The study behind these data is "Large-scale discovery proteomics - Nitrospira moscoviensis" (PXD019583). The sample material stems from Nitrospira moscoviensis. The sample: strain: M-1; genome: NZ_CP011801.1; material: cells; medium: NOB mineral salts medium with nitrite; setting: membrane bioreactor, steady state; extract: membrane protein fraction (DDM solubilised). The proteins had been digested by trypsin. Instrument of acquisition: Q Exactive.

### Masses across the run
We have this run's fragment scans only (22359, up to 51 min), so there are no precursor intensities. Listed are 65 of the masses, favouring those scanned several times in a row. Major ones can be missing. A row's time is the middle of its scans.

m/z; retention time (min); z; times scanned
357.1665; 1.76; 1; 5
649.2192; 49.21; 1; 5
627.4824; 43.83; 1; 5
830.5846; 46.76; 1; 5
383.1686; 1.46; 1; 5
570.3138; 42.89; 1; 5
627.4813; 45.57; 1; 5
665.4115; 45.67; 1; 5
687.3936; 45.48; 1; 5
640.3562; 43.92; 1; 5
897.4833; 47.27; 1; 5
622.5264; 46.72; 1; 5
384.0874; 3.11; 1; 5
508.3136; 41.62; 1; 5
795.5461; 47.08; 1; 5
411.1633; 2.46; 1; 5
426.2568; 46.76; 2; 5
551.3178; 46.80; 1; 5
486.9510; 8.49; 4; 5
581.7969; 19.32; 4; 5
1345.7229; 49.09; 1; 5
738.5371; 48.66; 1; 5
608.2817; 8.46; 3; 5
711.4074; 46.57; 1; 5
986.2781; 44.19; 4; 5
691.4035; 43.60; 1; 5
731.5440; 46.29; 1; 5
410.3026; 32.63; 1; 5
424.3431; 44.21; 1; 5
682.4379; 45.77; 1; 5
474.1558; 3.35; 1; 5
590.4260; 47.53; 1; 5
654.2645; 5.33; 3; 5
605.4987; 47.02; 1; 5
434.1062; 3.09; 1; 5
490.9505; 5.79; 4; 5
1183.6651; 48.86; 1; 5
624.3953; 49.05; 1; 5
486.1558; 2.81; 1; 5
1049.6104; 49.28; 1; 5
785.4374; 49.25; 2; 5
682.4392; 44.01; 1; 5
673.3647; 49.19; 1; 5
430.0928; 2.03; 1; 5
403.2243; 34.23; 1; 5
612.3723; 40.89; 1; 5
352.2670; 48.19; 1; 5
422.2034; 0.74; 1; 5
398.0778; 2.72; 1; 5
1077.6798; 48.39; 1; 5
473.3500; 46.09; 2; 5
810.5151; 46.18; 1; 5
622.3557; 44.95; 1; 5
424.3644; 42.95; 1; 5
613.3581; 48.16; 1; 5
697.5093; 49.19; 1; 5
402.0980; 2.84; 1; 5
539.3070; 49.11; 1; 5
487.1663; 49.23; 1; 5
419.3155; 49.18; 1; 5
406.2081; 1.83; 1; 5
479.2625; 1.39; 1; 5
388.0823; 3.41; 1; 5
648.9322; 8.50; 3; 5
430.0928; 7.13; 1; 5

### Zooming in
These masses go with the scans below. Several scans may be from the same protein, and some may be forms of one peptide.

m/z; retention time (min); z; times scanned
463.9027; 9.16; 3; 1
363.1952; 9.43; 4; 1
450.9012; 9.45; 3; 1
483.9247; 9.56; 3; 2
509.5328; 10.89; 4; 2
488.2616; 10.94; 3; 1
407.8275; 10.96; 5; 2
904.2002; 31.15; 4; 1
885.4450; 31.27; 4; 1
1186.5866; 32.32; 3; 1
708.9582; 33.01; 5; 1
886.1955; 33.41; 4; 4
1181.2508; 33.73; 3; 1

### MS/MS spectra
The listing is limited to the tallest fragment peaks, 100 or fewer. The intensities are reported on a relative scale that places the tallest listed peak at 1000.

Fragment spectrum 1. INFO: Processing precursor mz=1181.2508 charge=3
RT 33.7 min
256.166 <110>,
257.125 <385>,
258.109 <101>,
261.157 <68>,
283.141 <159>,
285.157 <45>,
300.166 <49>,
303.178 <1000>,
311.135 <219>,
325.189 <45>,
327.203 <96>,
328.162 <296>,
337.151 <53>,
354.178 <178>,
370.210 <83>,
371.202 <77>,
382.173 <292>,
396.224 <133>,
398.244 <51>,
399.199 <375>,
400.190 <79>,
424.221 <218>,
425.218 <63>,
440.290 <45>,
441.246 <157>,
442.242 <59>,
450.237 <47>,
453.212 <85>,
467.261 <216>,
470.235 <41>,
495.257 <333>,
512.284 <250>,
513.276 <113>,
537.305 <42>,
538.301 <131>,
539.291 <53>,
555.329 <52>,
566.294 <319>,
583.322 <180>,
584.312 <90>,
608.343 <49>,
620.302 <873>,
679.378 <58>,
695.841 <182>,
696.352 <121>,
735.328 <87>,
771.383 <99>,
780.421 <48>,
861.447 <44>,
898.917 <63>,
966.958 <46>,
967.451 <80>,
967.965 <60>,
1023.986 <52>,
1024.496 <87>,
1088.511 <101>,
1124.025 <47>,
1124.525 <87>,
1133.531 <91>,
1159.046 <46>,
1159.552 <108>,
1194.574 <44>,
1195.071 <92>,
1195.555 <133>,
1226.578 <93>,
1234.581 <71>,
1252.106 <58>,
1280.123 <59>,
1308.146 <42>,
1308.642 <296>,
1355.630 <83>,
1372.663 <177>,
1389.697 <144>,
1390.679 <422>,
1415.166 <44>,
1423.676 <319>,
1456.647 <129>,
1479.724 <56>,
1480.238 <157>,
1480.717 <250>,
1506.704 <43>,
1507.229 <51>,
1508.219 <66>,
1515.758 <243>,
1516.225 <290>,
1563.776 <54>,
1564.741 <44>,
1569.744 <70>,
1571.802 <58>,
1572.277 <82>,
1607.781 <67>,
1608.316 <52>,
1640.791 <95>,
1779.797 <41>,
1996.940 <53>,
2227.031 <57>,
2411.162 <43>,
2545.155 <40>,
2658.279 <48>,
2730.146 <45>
Assigned peaks: y3 303.178 | y6 620.302 | y7 735.328 | y11 1133.531 | y13 1390.679 | y13++ 695.841 | y17++ 898.917 | y18++ 967.451 | y19++ 1023.986 | y20++ 1088.511 | y21++ 1124.025 | y22++ 1159.552 | y23++ 1195.071 | y25++ 1280.123 | y26++ 1308.642 | y28++ 1423.676 | y31++ 1572.277 | b3 257.125 | b4 328.162 | b5 399.199 | b6 512.284 | b7 583.322 | y4-H2O 400.190 | y13-H2O 1372.663 | y17-NH3 1779.797 | y28-NH3++ 1415.166 | y30-NH3++ 1507.229 | y31-NH3++ 1563.776 | b4-NH3 311.135 | b5-NH3 382.173 | b6-NH3 495.257 | b7-NH3 566.294 | b8-NH3 679.378 | b9-NH3 780.421 | a4 300.166 | a5 371.202 | a7 555.329 | internal AAL 256.166 | internal AALA 327.203 | internal NAAL 370.210 | internal DTRP 470.235 | y19++ M+1 1024.496 | y21++ M+1 1124.525
ID: AANAALALTEGGLAAAEIHGYADTRPVMAN(deam)TTDAGR [99%]
From: Putative Outer membrane protein, OmpA/MotB family (NITMOv2_0198, A0A0K2G6R5)

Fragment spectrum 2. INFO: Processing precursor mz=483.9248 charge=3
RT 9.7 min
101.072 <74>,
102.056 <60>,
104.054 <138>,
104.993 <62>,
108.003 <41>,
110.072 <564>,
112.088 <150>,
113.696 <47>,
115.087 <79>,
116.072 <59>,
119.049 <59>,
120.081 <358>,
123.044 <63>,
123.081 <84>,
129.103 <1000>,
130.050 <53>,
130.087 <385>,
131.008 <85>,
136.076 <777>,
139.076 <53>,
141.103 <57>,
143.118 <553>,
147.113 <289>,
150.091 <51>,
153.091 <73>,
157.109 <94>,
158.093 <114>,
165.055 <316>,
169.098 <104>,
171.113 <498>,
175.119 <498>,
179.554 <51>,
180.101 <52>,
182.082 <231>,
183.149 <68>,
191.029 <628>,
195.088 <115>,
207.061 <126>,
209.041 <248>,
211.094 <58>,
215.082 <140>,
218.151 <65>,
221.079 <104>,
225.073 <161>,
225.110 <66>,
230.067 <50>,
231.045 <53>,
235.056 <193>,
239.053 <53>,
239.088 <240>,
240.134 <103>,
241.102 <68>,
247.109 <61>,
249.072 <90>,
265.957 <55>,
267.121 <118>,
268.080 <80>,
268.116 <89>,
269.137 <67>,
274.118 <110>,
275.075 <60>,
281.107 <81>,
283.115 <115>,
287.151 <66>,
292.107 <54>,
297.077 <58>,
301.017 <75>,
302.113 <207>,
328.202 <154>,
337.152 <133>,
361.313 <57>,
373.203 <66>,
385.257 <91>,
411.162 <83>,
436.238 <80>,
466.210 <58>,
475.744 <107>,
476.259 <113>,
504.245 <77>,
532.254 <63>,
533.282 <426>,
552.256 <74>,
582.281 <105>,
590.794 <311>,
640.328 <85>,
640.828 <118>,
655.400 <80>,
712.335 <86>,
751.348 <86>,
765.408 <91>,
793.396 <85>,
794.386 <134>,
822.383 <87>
Assigned peaks: y1 175.119 | y3 385.257 | y5 655.400 | y5++ 328.202 | y7++ 436.238 | y9++ 533.282 | y10++ 590.794 | y11++ 640.328 | b2 171.113 | y1-H2O 157.109 | y1-NH3 158.093 | y10-NH3++ 582.281 | a2 143.118 | internal DGHT 411.162 | immonium H 110.072 | immonium R-NH3 112.088 | y11++ M+1 640.828
ID: VAVDGHTDNRPIR [99%]
From: Putative Outer membrane protein, OmpA/MotB family (NITMOv2_0198, A0A0K2G6R5)

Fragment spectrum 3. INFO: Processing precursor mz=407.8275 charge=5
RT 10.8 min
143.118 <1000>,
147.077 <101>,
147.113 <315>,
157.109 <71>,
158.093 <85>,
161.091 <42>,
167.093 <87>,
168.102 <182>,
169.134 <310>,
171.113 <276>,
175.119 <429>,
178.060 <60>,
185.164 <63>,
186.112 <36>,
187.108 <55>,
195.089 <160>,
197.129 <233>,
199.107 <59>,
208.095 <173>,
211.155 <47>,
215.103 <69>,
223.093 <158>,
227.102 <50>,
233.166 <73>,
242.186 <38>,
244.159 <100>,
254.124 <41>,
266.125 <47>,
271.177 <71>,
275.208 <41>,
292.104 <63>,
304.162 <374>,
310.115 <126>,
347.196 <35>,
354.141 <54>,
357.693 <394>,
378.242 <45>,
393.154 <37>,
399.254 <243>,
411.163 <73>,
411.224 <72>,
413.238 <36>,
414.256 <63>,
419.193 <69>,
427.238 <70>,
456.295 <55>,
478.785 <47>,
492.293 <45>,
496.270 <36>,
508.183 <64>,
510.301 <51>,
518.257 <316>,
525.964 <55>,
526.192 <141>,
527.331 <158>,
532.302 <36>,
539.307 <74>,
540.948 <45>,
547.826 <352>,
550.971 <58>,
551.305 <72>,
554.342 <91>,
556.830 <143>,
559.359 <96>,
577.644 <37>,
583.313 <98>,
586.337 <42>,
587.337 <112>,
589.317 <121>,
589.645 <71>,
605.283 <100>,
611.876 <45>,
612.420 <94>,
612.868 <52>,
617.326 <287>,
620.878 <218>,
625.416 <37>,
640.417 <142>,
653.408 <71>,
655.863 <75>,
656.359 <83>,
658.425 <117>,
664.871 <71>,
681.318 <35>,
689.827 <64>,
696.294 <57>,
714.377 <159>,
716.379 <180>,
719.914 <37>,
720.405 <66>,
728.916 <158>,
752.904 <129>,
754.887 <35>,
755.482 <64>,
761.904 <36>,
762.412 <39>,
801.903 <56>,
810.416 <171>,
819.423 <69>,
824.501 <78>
Against scan 2, the neutral mass is about 585.35 Da heavier. Recurring here: that scan's b2. Shifted by that mass, divided by the ion's charge: that scan's y5++ to 620.878 (y10++ here), y7++ to 728.916 (y12++ here).
Assigned peaks: y1 147.113 | y2 275.208 | y10++ 620.878 | y10+++ 414.256 | y12++ 728.916 | y14+++ 550.971 | y15+++ 589.317 | b2 171.113 | b13++ 716.379 | y5-NH3 587.337 | y10-H2O++ 611.876 | y12-H2O++ 719.914 | y12-NH3++ 720.405 | a2 143.118 | a3 242.186 | internal DGH 310.115 | internal HTD 354.141 | internal DGHT 411.163 | y14+++ M+1 551.305
ID: VAVDGHTDNRPIRSELKK [90%]
From: Putative Outer membrane protein, OmpA/MotB family (NITMOv2_0198, A0A0K2G6R5)

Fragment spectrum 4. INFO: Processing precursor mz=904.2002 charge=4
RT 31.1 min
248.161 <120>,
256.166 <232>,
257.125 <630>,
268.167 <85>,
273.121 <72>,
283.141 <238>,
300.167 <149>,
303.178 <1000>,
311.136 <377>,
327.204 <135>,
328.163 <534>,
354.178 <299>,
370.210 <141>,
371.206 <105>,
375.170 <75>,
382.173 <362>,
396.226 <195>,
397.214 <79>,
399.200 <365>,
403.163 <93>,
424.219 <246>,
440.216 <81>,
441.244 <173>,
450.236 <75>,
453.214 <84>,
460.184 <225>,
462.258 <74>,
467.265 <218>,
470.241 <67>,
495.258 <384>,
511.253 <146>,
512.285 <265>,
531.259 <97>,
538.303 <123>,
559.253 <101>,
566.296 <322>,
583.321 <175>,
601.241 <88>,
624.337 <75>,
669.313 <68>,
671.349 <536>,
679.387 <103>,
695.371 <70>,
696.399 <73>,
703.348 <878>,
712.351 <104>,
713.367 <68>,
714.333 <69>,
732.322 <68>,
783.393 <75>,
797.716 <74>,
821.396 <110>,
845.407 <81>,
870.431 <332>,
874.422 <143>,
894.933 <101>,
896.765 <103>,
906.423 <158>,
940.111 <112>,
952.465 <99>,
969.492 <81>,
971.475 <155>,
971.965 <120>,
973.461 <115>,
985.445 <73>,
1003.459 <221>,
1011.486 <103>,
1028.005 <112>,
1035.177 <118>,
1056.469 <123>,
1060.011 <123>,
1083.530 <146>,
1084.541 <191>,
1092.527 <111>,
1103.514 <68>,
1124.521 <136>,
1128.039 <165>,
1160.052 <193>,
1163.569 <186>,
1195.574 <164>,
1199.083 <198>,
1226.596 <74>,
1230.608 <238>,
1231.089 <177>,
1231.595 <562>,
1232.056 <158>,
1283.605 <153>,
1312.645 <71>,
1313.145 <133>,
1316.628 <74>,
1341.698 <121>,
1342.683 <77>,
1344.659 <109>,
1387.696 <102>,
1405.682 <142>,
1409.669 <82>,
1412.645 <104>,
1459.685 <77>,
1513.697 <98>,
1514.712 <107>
Assigned peaks: y3 303.178 | y13 1405.682 | y13++ 703.348 | y15+++ 531.259 | y17++ 906.423 | y18++ 1003.459 | y18+++ 669.313 | y19++ 1060.011 | y20++ 1124.521 | y21++ 1160.052 | y22++ 1195.574 | y23++ 1231.089 | y26++ 1344.659 | y26+++ 896.765 | y28++ 1459.685 | y28+++ 973.461 | b3 257.125 | b4 328.163 | b5 399.200 | b6 512.285 | b7 583.321 | b8 696.399 | y11-CH4SO 1084.541 | y13-CH4SO 1341.698 | y13-H2O 1387.696 | y13-CH4SO++ 671.349 | y17-CH4SO++ 874.422 | y19-CH4SO++ 1028.005 | y20-CH4SO++ 1092.527 | y22-CH4SO++ 1163.569 | y23-CH4SO++ 1199.083 | y26-CH4SO++ 1312.645 | b4-NH3 311.136 | b5-NH3 382.173 | b6-NH3 495.258 | b7-NH3 566.296 | b8-NH3 679.387 | a4 300.167 | a5 371.206 | internal AAL 256.166 | internal AALA 327.204 | internal NAAL 370.210 | internal DTRP 470.241 | y26-CH4SO++ M+1 1313.145
ID: AANAALALTEGGLAAAEIH(cam)GYADTRPVM(ox)ANTTDAGR [35%]; else AANAALALTEGGLAAAEIHGYAD(cam)TRPVM(ox)ANTTDAGR [5%]
From: Putative Outer membrane protein, OmpA/MotB family (NITMOv2_0198, A0A0K2G6R5), if the peptide is right

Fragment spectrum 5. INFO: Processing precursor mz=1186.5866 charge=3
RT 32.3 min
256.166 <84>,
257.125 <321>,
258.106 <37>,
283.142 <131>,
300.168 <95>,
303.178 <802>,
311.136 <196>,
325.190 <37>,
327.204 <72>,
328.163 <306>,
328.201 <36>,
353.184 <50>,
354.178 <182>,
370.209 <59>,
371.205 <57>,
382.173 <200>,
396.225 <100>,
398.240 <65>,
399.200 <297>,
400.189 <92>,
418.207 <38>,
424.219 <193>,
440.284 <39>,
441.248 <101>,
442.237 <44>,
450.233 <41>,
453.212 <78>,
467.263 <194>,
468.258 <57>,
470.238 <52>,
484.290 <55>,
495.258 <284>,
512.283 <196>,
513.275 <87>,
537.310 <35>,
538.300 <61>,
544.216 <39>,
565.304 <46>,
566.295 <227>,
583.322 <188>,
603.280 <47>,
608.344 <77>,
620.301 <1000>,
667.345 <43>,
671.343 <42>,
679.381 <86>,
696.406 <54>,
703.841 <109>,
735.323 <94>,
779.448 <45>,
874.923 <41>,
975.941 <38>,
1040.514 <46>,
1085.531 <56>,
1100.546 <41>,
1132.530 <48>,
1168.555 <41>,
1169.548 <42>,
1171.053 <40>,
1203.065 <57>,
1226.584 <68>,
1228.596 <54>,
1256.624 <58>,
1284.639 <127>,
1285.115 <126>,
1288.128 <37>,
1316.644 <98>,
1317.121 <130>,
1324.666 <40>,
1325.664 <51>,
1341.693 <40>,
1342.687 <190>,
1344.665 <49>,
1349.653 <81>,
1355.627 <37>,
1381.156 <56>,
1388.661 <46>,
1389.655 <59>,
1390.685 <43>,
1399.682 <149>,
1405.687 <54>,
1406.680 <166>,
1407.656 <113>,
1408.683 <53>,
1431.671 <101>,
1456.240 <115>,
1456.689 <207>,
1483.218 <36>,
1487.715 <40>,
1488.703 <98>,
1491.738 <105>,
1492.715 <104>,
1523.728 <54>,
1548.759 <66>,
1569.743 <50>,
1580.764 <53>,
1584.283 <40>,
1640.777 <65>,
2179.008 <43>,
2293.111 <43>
Relative to scan 1, this peptide measures about 16.01 Da heavier. Recurring here: scan 1's b3, b4, b5, b6, b7, y3, y6 and y7. Shifted by that mass, divided by the ion's charge: scan 1's y13 to 1406.680, y13++ to 703.841, y23++ to 1203.065, y25++ to 1288.128, y26++ to 1316.644.
Assigned peaks: y3 303.178 | y4 418.207 | y6 620.301 | y7 735.323 | y13 1406.680 | y13++ 703.841 | y23++ 1203.065 | y25++ 1288.128 | y26++ 1316.644 | y27++ 1381.156 | y28++ 1431.671 | y30++ 1523.728 | b3 257.125 | b4 328.163 | b5 399.200 | b6 512.283 | b7 583.322 | b8 696.406 | y4-H2O 400.189 | y6-NH3 603.280 | y11-CH4SO 1085.531 | y13-H2O 1388.661 | y13-NH3 1389.655 | y28-CH4SO++ 1399.682 | y30-CH4SO++ 1491.738 | b4-NH3 311.136 | b5-NH3 382.173 | b6-NH3 495.258 | b7-H2O 565.304 | b7-NH3 566.295 | b8-NH3 679.381 | b9-H2O 779.448 | a4 300.168 | a5 371.205 | a6 484.290 | internal AAL 256.166 | internal AALA 327.204 | internal NAAL 370.209 | internal DTRP 470.238
ID: AANAALALTEGGLAAAEIHGYADTRPVM(ox)AN(deam)TTDAGR [90%]
From: Putative Outer membrane protein, OmpA/MotB family (NITMOv2_0198, A0A0K2G6R5)

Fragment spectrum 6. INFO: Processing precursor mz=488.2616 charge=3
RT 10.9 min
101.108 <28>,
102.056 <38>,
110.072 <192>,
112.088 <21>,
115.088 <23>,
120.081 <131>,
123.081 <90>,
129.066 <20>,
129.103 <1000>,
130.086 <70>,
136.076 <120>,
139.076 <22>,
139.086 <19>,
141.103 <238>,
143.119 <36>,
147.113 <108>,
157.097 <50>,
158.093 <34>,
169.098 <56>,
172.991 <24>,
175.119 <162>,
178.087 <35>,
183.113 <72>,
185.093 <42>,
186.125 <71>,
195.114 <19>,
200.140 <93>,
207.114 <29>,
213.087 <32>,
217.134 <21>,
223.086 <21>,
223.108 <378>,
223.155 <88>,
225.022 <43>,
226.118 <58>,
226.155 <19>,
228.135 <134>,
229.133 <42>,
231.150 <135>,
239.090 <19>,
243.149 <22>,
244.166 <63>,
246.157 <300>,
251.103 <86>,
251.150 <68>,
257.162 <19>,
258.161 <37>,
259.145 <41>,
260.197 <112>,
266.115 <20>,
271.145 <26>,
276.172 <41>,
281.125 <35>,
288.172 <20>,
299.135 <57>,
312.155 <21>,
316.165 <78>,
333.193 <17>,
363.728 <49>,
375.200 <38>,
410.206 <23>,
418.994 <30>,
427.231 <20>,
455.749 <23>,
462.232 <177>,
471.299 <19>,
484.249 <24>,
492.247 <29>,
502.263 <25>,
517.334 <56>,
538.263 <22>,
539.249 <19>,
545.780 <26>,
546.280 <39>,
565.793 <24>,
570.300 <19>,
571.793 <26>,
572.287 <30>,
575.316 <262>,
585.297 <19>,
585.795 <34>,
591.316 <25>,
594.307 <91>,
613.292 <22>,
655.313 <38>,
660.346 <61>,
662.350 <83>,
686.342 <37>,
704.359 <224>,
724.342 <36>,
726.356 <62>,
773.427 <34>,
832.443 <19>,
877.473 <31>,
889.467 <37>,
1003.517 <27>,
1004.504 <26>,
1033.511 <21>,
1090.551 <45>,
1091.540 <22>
Assigned peaks: none made
ID: unidentified

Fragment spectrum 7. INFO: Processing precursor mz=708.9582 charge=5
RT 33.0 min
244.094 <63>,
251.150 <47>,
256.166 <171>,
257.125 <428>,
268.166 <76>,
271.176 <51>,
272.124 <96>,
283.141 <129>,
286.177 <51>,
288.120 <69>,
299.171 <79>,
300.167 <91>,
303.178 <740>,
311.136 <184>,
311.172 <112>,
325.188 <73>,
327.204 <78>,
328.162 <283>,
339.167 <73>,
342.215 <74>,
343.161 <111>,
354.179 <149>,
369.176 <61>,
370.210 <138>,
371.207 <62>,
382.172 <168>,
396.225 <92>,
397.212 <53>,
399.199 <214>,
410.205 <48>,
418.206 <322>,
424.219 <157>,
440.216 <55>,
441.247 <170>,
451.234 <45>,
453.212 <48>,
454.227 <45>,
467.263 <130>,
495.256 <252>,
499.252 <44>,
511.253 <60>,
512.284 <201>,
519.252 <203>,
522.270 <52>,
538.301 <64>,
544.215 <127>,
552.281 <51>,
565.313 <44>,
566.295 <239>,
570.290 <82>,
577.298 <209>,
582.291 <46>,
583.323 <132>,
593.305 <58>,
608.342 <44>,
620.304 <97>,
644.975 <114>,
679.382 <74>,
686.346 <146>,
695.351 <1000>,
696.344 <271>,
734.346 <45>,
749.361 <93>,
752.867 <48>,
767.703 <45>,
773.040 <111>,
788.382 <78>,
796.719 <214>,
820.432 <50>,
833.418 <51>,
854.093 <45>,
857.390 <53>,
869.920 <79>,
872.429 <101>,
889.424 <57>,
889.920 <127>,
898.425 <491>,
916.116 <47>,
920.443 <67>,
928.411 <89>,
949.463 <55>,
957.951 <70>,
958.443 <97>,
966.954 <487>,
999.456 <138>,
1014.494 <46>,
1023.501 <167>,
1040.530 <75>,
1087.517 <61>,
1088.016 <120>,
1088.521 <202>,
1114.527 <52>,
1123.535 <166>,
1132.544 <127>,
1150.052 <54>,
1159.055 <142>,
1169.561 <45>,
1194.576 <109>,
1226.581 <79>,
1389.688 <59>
Compared with scan 1, the neutral mass is about 0.98 Da lighter. Shared peaks include that scan's b3, b4, b5, b6, b7, y3 and y6. Shifted by that mass, divided by the ion's charge: scan 1's y7 to 734.346, y11 to 1132.544, y13 to 1389.688, y13++ to 695.351, y17++ to 898.425.
Assigned peaks: y3 303.178 | y4 418.206 | y5 519.252 | y6 620.304 | y7 734.346 | y11 1132.544 | y13 1389.688 | y13++ 695.351 | y14++ 752.867 | y15++ 788.382 | y16++ 869.920 | y17++ 898.425 | y18++ 966.954 | y18+++ 644.975 | y19++ 1023.501 | y20++ 1088.016 | y21++ 1123.535 | y21+++ 749.361 | y22++ 1159.055 | y22+++ 773.040 | y23++ 1194.576 | y23+++ 796.719 | y26+++ 872.429 | b3 257.125 | b4 328.162 | b5 399.199 | b6 512.284 | b7 583.323 | b12 1040.530 | y11-H2O 1114.527 | y13-H2O++ 686.346 | y17-H2O++ 889.424 | y17-NH3++ 889.920 | y18-H2O++ 957.951 | y18-NH3++ 958.443 | y19-H2O++ 1014.494 | y22-H2O++ 1150.052 | b4-NH3 311.136 | b5-NH3 382.172 | b6-NH3 495.256 | b7-H2O 565.313 | b7-NH3 566.295 | b8-NH3 679.382 | a4 300.167 | a5 371.207 | internal EGG 244.094 | internal IH 251.150 | internal AAL 256.166 | internal ALT-H2O 268.166 | internal AAE 272.124 | internal ALT 286.177 | internal TEG 288.120 | internal GGLA 299.171 | internal AALA 327.204 | internal AAAE 343.161 | internal NAAL 370.210 | internal AEIH 451.234 | y20++ M+1 1088.521
ID: AANAALALTEGGLAAAEIHGYADTRPVMANTTDAGR [99%]
From: Putative Outer membrane protein, OmpA/MotB family (NITMOv2_0198, A0A0K2G6R5)

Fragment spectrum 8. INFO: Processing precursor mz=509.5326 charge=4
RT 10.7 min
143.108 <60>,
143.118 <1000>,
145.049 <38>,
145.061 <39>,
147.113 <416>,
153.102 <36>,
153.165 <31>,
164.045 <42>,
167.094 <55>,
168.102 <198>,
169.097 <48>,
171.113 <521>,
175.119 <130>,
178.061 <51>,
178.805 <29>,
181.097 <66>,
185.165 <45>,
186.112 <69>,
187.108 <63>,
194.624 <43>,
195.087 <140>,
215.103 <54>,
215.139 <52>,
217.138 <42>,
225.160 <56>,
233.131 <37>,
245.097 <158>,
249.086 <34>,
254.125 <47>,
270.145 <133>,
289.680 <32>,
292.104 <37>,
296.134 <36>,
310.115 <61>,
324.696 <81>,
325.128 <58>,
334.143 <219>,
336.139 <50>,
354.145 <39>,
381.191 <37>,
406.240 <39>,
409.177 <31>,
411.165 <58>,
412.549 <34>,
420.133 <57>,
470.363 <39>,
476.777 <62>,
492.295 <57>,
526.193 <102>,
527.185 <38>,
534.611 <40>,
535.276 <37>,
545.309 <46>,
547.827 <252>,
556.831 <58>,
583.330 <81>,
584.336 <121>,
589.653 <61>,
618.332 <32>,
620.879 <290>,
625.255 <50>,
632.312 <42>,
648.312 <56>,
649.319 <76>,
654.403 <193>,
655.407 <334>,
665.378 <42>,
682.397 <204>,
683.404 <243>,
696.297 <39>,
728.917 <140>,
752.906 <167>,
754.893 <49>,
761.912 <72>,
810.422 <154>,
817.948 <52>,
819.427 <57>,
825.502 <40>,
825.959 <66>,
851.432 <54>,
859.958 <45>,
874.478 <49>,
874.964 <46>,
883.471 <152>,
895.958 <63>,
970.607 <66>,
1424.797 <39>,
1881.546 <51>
The same neutral mass as scan 3, at another charge and at about the same time. Shared peaks include that scan's b2, y1, y10++ and y12++.
Assigned peaks: y1 147.113 | y8 970.607 | y10++ 620.879 | y12++ 728.917 | y14++ 825.959 | y15++ 883.471 | b2 171.113 | y15-NH3++ 874.964 | b2-H2O 153.102 | a2 143.118 | internal GHT 296.134 | internal DGH 310.115 | internal DGHT 411.165
ID: VAVDGHTDNRPIRSELKK [90%]
From: Putative Outer membrane protein, OmpA/MotB family (NITMOv2_0198, A0A0K2G6R5)

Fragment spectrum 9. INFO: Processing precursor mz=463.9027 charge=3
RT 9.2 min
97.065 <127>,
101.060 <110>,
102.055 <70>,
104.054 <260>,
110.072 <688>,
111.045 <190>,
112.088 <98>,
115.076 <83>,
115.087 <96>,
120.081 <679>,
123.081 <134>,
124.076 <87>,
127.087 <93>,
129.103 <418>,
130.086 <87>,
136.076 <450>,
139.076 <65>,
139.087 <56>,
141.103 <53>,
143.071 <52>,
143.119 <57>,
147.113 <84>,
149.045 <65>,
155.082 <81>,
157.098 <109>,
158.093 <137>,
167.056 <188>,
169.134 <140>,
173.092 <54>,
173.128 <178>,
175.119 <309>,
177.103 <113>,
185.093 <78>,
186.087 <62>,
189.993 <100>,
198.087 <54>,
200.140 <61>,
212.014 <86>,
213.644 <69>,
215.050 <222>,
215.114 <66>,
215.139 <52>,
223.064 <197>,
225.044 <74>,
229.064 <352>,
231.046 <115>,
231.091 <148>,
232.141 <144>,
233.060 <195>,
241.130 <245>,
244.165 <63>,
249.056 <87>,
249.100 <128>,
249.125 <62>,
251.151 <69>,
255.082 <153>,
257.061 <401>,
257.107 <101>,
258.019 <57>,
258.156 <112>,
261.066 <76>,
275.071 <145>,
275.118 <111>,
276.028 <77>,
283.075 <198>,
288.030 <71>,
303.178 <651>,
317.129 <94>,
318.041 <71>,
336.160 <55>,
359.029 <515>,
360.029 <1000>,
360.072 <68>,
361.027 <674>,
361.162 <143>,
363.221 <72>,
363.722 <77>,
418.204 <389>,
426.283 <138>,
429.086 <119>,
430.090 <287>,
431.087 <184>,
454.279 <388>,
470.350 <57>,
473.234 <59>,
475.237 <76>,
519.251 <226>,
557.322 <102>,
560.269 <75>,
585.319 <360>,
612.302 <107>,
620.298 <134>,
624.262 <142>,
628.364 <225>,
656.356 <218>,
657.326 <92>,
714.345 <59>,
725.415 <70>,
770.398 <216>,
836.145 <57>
Relative to scan 7, this peptide measures about 2151.07 Da lighter. Recurring here: scan 7's y3, y4, y5 and y6.
Assigned peaks: y1 175.119 | y2 232.141 | y3 303.178 | y4 418.204 | y5 519.251 | y6 620.298 | b2 258.156 | b4 454.279 | b5 585.319 | b6 656.356 | b7 770.398 | y1-NH3 158.093 | y2-NH3 215.114 | b2-NH3 241.130 | a4 426.283 | a5 557.322 | a6 628.364 | internal MAN 317.129 | immonium M 104.054 | immonium R-NH3 112.088
ID: TRPVMANTTDAGR [99%]
From: Putative Outer membrane protein, OmpA/MotB family (NITMOv2_0198, A0A0K2G6R5)

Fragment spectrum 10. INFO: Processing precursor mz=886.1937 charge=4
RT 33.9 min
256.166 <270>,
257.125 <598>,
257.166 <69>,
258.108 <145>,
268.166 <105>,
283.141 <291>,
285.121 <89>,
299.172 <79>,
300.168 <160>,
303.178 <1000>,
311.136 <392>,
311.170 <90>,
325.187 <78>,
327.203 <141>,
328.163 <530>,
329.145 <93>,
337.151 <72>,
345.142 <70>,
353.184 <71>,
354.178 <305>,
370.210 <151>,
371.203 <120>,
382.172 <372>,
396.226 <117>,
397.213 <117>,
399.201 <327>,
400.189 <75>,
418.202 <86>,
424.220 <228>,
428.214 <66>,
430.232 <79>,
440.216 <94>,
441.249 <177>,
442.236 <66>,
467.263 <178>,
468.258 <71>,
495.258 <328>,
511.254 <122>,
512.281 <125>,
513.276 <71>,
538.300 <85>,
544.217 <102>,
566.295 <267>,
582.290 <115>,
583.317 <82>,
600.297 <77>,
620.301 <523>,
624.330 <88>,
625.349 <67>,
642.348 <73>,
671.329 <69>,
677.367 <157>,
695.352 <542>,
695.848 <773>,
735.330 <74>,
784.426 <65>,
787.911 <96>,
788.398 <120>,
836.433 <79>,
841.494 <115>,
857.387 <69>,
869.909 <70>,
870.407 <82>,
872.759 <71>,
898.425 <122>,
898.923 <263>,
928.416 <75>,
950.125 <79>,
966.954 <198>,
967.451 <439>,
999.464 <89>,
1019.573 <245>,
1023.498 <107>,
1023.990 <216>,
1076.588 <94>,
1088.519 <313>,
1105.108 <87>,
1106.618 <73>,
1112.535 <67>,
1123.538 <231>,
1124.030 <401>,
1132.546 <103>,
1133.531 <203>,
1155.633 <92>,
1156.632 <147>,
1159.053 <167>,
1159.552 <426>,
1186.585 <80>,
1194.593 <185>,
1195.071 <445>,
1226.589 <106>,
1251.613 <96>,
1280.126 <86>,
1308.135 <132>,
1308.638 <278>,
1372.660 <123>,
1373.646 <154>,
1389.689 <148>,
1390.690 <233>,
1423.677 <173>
The same neutral mass as scan 1, in a different charge state and at about the same time. Shared peaks include that scan's y19++, y20++, y21++, y22++, y23++, y25++, y26++ and y28++.
Assigned peaks: y3 303.178 | y4 418.202 | y6 620.301 | y7 735.330 | y11 1133.531 | y13 1390.690 | y13++ 695.848 | y16++ 870.407 | y17++ 898.923 | y18++ 967.451 | y19++ 1023.990 | y20++ 1088.519 | y21++ 1124.030 | y22++ 1159.552 | y23++ 1195.071 | y24++ 1251.613 | y25++ 1280.126 | y26++ 1308.638 | y26+++ 872.759 | y28++ 1423.677 | b3 257.125 | b4 328.163 | b5 399.201 | b6 512.281 | b7 583.317 | y4-H2O 400.189 | y13-H2O 1372.660 | y13-NH3 1373.646 | b4-NH3 311.136 | b5-NH3 382.172 | b6-NH3 495.258 | b7-NH3 566.295 | a4 300.168 | a5 371.203 | internal AAL 256.166 | internal GGLA 299.172 | internal AALA 327.203 | internal TEGG 345.142 | internal NAAL 370.210
ID: AANAALALTEGGLAAAEIHGYADTRPVMAN(deam)TTDAGR [98%]
From: Putative Outer membrane protein, OmpA/MotB family (NITMOv2_0198, A0A0K2G6R5)

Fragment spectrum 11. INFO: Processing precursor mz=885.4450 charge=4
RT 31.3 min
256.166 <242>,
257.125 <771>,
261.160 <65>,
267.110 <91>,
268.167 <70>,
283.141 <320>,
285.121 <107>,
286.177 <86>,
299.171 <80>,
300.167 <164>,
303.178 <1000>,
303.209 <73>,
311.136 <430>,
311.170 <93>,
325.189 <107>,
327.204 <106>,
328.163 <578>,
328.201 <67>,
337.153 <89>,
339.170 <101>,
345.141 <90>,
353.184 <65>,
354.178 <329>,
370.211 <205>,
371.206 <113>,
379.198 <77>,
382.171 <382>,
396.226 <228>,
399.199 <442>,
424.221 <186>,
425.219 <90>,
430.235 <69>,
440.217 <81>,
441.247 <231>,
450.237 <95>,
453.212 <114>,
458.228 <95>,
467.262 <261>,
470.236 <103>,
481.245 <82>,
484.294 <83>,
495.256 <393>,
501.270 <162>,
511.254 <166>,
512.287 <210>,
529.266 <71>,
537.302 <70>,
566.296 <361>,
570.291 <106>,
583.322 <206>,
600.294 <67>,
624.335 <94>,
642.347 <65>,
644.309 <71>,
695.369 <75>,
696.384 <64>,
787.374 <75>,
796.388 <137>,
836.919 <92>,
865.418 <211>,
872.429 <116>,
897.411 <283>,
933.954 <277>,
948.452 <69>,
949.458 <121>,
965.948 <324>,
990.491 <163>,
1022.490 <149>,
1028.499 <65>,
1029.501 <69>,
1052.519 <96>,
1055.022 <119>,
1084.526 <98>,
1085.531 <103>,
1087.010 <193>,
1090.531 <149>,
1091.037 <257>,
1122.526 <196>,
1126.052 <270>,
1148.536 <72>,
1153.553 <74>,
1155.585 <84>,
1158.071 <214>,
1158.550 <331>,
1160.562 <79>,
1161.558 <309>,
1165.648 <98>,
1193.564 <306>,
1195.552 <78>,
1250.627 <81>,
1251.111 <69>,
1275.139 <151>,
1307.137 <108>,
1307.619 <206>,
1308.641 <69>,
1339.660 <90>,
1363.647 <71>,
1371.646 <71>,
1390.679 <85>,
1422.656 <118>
Assigned peaks: none made
ID: no peptide assigned

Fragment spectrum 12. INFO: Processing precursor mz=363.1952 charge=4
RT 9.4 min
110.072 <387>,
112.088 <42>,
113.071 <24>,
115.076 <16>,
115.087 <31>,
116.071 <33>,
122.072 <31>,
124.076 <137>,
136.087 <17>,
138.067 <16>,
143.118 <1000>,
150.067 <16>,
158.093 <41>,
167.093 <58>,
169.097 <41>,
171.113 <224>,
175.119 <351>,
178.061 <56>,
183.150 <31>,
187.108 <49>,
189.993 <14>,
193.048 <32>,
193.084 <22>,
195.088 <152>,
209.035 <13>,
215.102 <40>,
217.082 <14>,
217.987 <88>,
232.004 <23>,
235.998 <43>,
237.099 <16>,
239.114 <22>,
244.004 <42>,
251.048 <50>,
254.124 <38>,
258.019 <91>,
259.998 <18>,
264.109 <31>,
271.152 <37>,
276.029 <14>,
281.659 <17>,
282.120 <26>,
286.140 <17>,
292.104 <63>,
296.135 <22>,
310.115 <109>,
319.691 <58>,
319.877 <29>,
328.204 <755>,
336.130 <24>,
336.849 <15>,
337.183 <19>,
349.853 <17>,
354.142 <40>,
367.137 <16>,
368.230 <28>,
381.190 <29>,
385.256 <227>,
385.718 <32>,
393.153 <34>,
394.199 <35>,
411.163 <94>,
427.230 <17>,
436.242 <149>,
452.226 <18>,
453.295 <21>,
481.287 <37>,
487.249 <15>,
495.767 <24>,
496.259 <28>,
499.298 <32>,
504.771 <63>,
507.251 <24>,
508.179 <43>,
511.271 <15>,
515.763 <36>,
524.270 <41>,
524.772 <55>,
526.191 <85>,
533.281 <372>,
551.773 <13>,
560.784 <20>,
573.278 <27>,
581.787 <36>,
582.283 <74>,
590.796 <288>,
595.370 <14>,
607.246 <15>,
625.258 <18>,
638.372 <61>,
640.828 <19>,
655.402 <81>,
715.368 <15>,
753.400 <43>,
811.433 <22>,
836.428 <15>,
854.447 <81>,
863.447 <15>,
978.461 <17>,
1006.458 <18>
The same neutral mass as scan 2, at another charge and at about the same time. The peaks in common include that scan's b2, y1, y3, y5, y5++, y7++, y9++ and y10++.
Assigned peaks: y1 175.119 | y3 385.256 | y5 655.402 | y5++ 328.204 | y6++ 385.718 | y7++ 436.242 | y8++ 504.771 | y8+++ 336.849 | y9++ 533.281 | y10++ 590.796 | y10+++ 394.199 | b2 171.113 | b11++ 581.787 | y1-NH3 158.093 | y3-NH3 368.230 | y5-NH3 638.372 | y5-NH3++ 319.691 | y6-NH3 753.400 | y7-NH3 854.447 | y8-H2O++ 495.767 | y8-NH3++ 496.259 | y9-NH3++ 524.772 | y10-NH3++ 582.283 | a2 143.118 | internal GH-CO 167.093 | internal VD-CO 187.108 | internal GH 195.088 | internal VD 215.102 | internal TD 217.082 | internal HT 239.114 | internal NR 271.152 | internal AVD 286.140 | internal GHT 296.135 | internal DGH 310.115 | internal HTD-H2O 336.130 | internal HTD 354.142 | internal DGHT 411.163 | internal NRPI 481.287 | immonium H 110.072 | immonium R-NH3 112.088 | y8+++ M+1 337.183
ID: VAVDGHTDNRPIR [99%]
From: Putative Outer membrane protein, OmpA/MotB family (NITMOv2_0198, A0A0K2G6R5)

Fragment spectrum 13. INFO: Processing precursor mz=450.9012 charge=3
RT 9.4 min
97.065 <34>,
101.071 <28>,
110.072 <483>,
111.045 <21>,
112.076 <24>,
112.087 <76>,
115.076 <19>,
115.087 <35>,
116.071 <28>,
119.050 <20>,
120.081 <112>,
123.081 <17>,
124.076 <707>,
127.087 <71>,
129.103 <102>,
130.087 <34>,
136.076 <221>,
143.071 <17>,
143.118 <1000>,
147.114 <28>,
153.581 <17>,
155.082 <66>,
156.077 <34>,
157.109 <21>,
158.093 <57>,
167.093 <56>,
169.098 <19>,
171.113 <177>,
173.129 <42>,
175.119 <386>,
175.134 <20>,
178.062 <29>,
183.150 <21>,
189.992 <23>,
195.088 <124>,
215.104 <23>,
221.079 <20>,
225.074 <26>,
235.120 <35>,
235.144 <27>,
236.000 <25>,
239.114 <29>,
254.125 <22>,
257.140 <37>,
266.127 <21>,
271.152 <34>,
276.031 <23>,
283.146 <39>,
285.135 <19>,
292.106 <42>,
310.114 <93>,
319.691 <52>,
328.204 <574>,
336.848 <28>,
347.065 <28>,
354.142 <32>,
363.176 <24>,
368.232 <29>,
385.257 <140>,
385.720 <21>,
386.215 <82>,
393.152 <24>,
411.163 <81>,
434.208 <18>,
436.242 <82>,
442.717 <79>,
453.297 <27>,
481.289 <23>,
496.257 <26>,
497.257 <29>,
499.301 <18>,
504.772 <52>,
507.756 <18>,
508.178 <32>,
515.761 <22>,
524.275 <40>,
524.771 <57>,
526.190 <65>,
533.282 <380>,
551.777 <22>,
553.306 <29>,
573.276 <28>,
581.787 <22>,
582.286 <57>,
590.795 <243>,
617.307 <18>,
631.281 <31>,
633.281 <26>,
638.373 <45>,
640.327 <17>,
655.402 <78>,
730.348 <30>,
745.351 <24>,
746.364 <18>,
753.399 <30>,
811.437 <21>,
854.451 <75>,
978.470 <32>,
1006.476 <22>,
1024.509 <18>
Compared with scan 12, the neutral mass is about 99.07 Da lighter. The peaks in common include that scan's y3, y5, y5++, y6++, y7++, y8++, y9++ and y10++.
Assigned peaks: y1 175.119 | y3 385.257 | y5 655.402 | y5++ 328.204 | y6++ 385.720 | y7++ 436.242 | y8++ 504.772 | y9++ 533.282 | y10++ 590.795 | y11++ 640.327 | b2 171.113 | y1-H2O 157.109 | y1-NH3 158.093 | y3-NH3 368.232 | y5-NH3 638.373 | y5-NH3++ 319.691 | y6-NH3 753.399 | y7-NH3 854.451 | y8-NH3++ 496.257 | y9-H2O++ 524.275 | y9-NH3++ 524.771 | y10-H2O++ 581.787 | y10-NH3++ 582.286 | a2 143.118 | internal GH-CO 167.093 | internal GH 195.088 | internal VD 215.104 | internal HT 239.114 | internal NR 271.152 | internal DGH 310.114 | internal HTD 354.142 | internal DGHT 411.163 | internal NRPI 481.289 | immonium H 110.072 | immonium R-NH3 112.087
ID: AVDGHTDNRPIR [99%]
From: Putative Outer membrane protein, OmpA/MotB family (NITMOv2_0198, A0A0K2G6R5)

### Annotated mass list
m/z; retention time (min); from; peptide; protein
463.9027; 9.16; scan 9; TRPVMANTTDAGR; Putative Outer membrane protein, OmpA/MotB family (A0A0K2G6R5)
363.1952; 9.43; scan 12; VAVDGHTDNRPIR; Putative Outer membrane protein, OmpA/MotB family (A0A0K2G6R5)
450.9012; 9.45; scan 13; AVDGHTDNRPIR; Putative Outer membrane protein, OmpA/MotB family (A0A0K2G6R5)
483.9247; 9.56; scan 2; VAVDGHTDNRPIR; Putative Outer membrane protein, OmpA/MotB family (A0A0K2G6R5)
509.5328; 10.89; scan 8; VAVDGHTDNRPIRSELKK; Putative Outer membrane protein, OmpA/MotB family (A0A0K2G6R5)
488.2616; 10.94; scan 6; not assigned; -
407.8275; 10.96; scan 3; VAVDGHTDNRPIRSELKK; Putative Outer membrane protein, OmpA/MotB family (A0A0K2G6R5)
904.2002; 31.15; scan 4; AANAALALTEGGLAAAEIH(cam)GYADTRPVM(ox)ANTTDAGR (only a guess); Putative Outer membrane protein, OmpA/MotB family (A0A0K2G6R5), if the peptide is right
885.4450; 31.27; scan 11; not assigned; -
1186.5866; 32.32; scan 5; AANAALALTEGGLAAAEIHGYADTRPVM(ox)AN(deam)TTDAGR; Putative Outer membrane protein, OmpA/MotB family (A0A0K2G6R5)
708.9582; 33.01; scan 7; AANAALALTEGGLAAAEIHGYADTRPVMANTTDAGR; Putative Outer membrane protein, OmpA/MotB family (A0A0K2G6R5)
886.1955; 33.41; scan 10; AANAALALTEGGLAAAEIHGYADTRPVMAN(deam)TTDAGR; Putative Outer membrane protein, OmpA/MotB family (A0A0K2G6R5)
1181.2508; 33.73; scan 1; AANAALALTEGGLAAAEIHGYADTRPVMAN(deam)TTDAGR; Putative Outer membrane protein, OmpA/MotB family (A0A0K2G6R5)

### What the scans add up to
- Scans 1, 2, 3, 5, 7, 8, 9, 10, 12 and 13: 5 peptides of Putative Outer membrane protein, OmpA/MotB family (NITMOv2_0198, A0A0K2G6R5). These scans cover residues 338-355 and 368-403 of its 415 residues. Scan 4 may belong here too.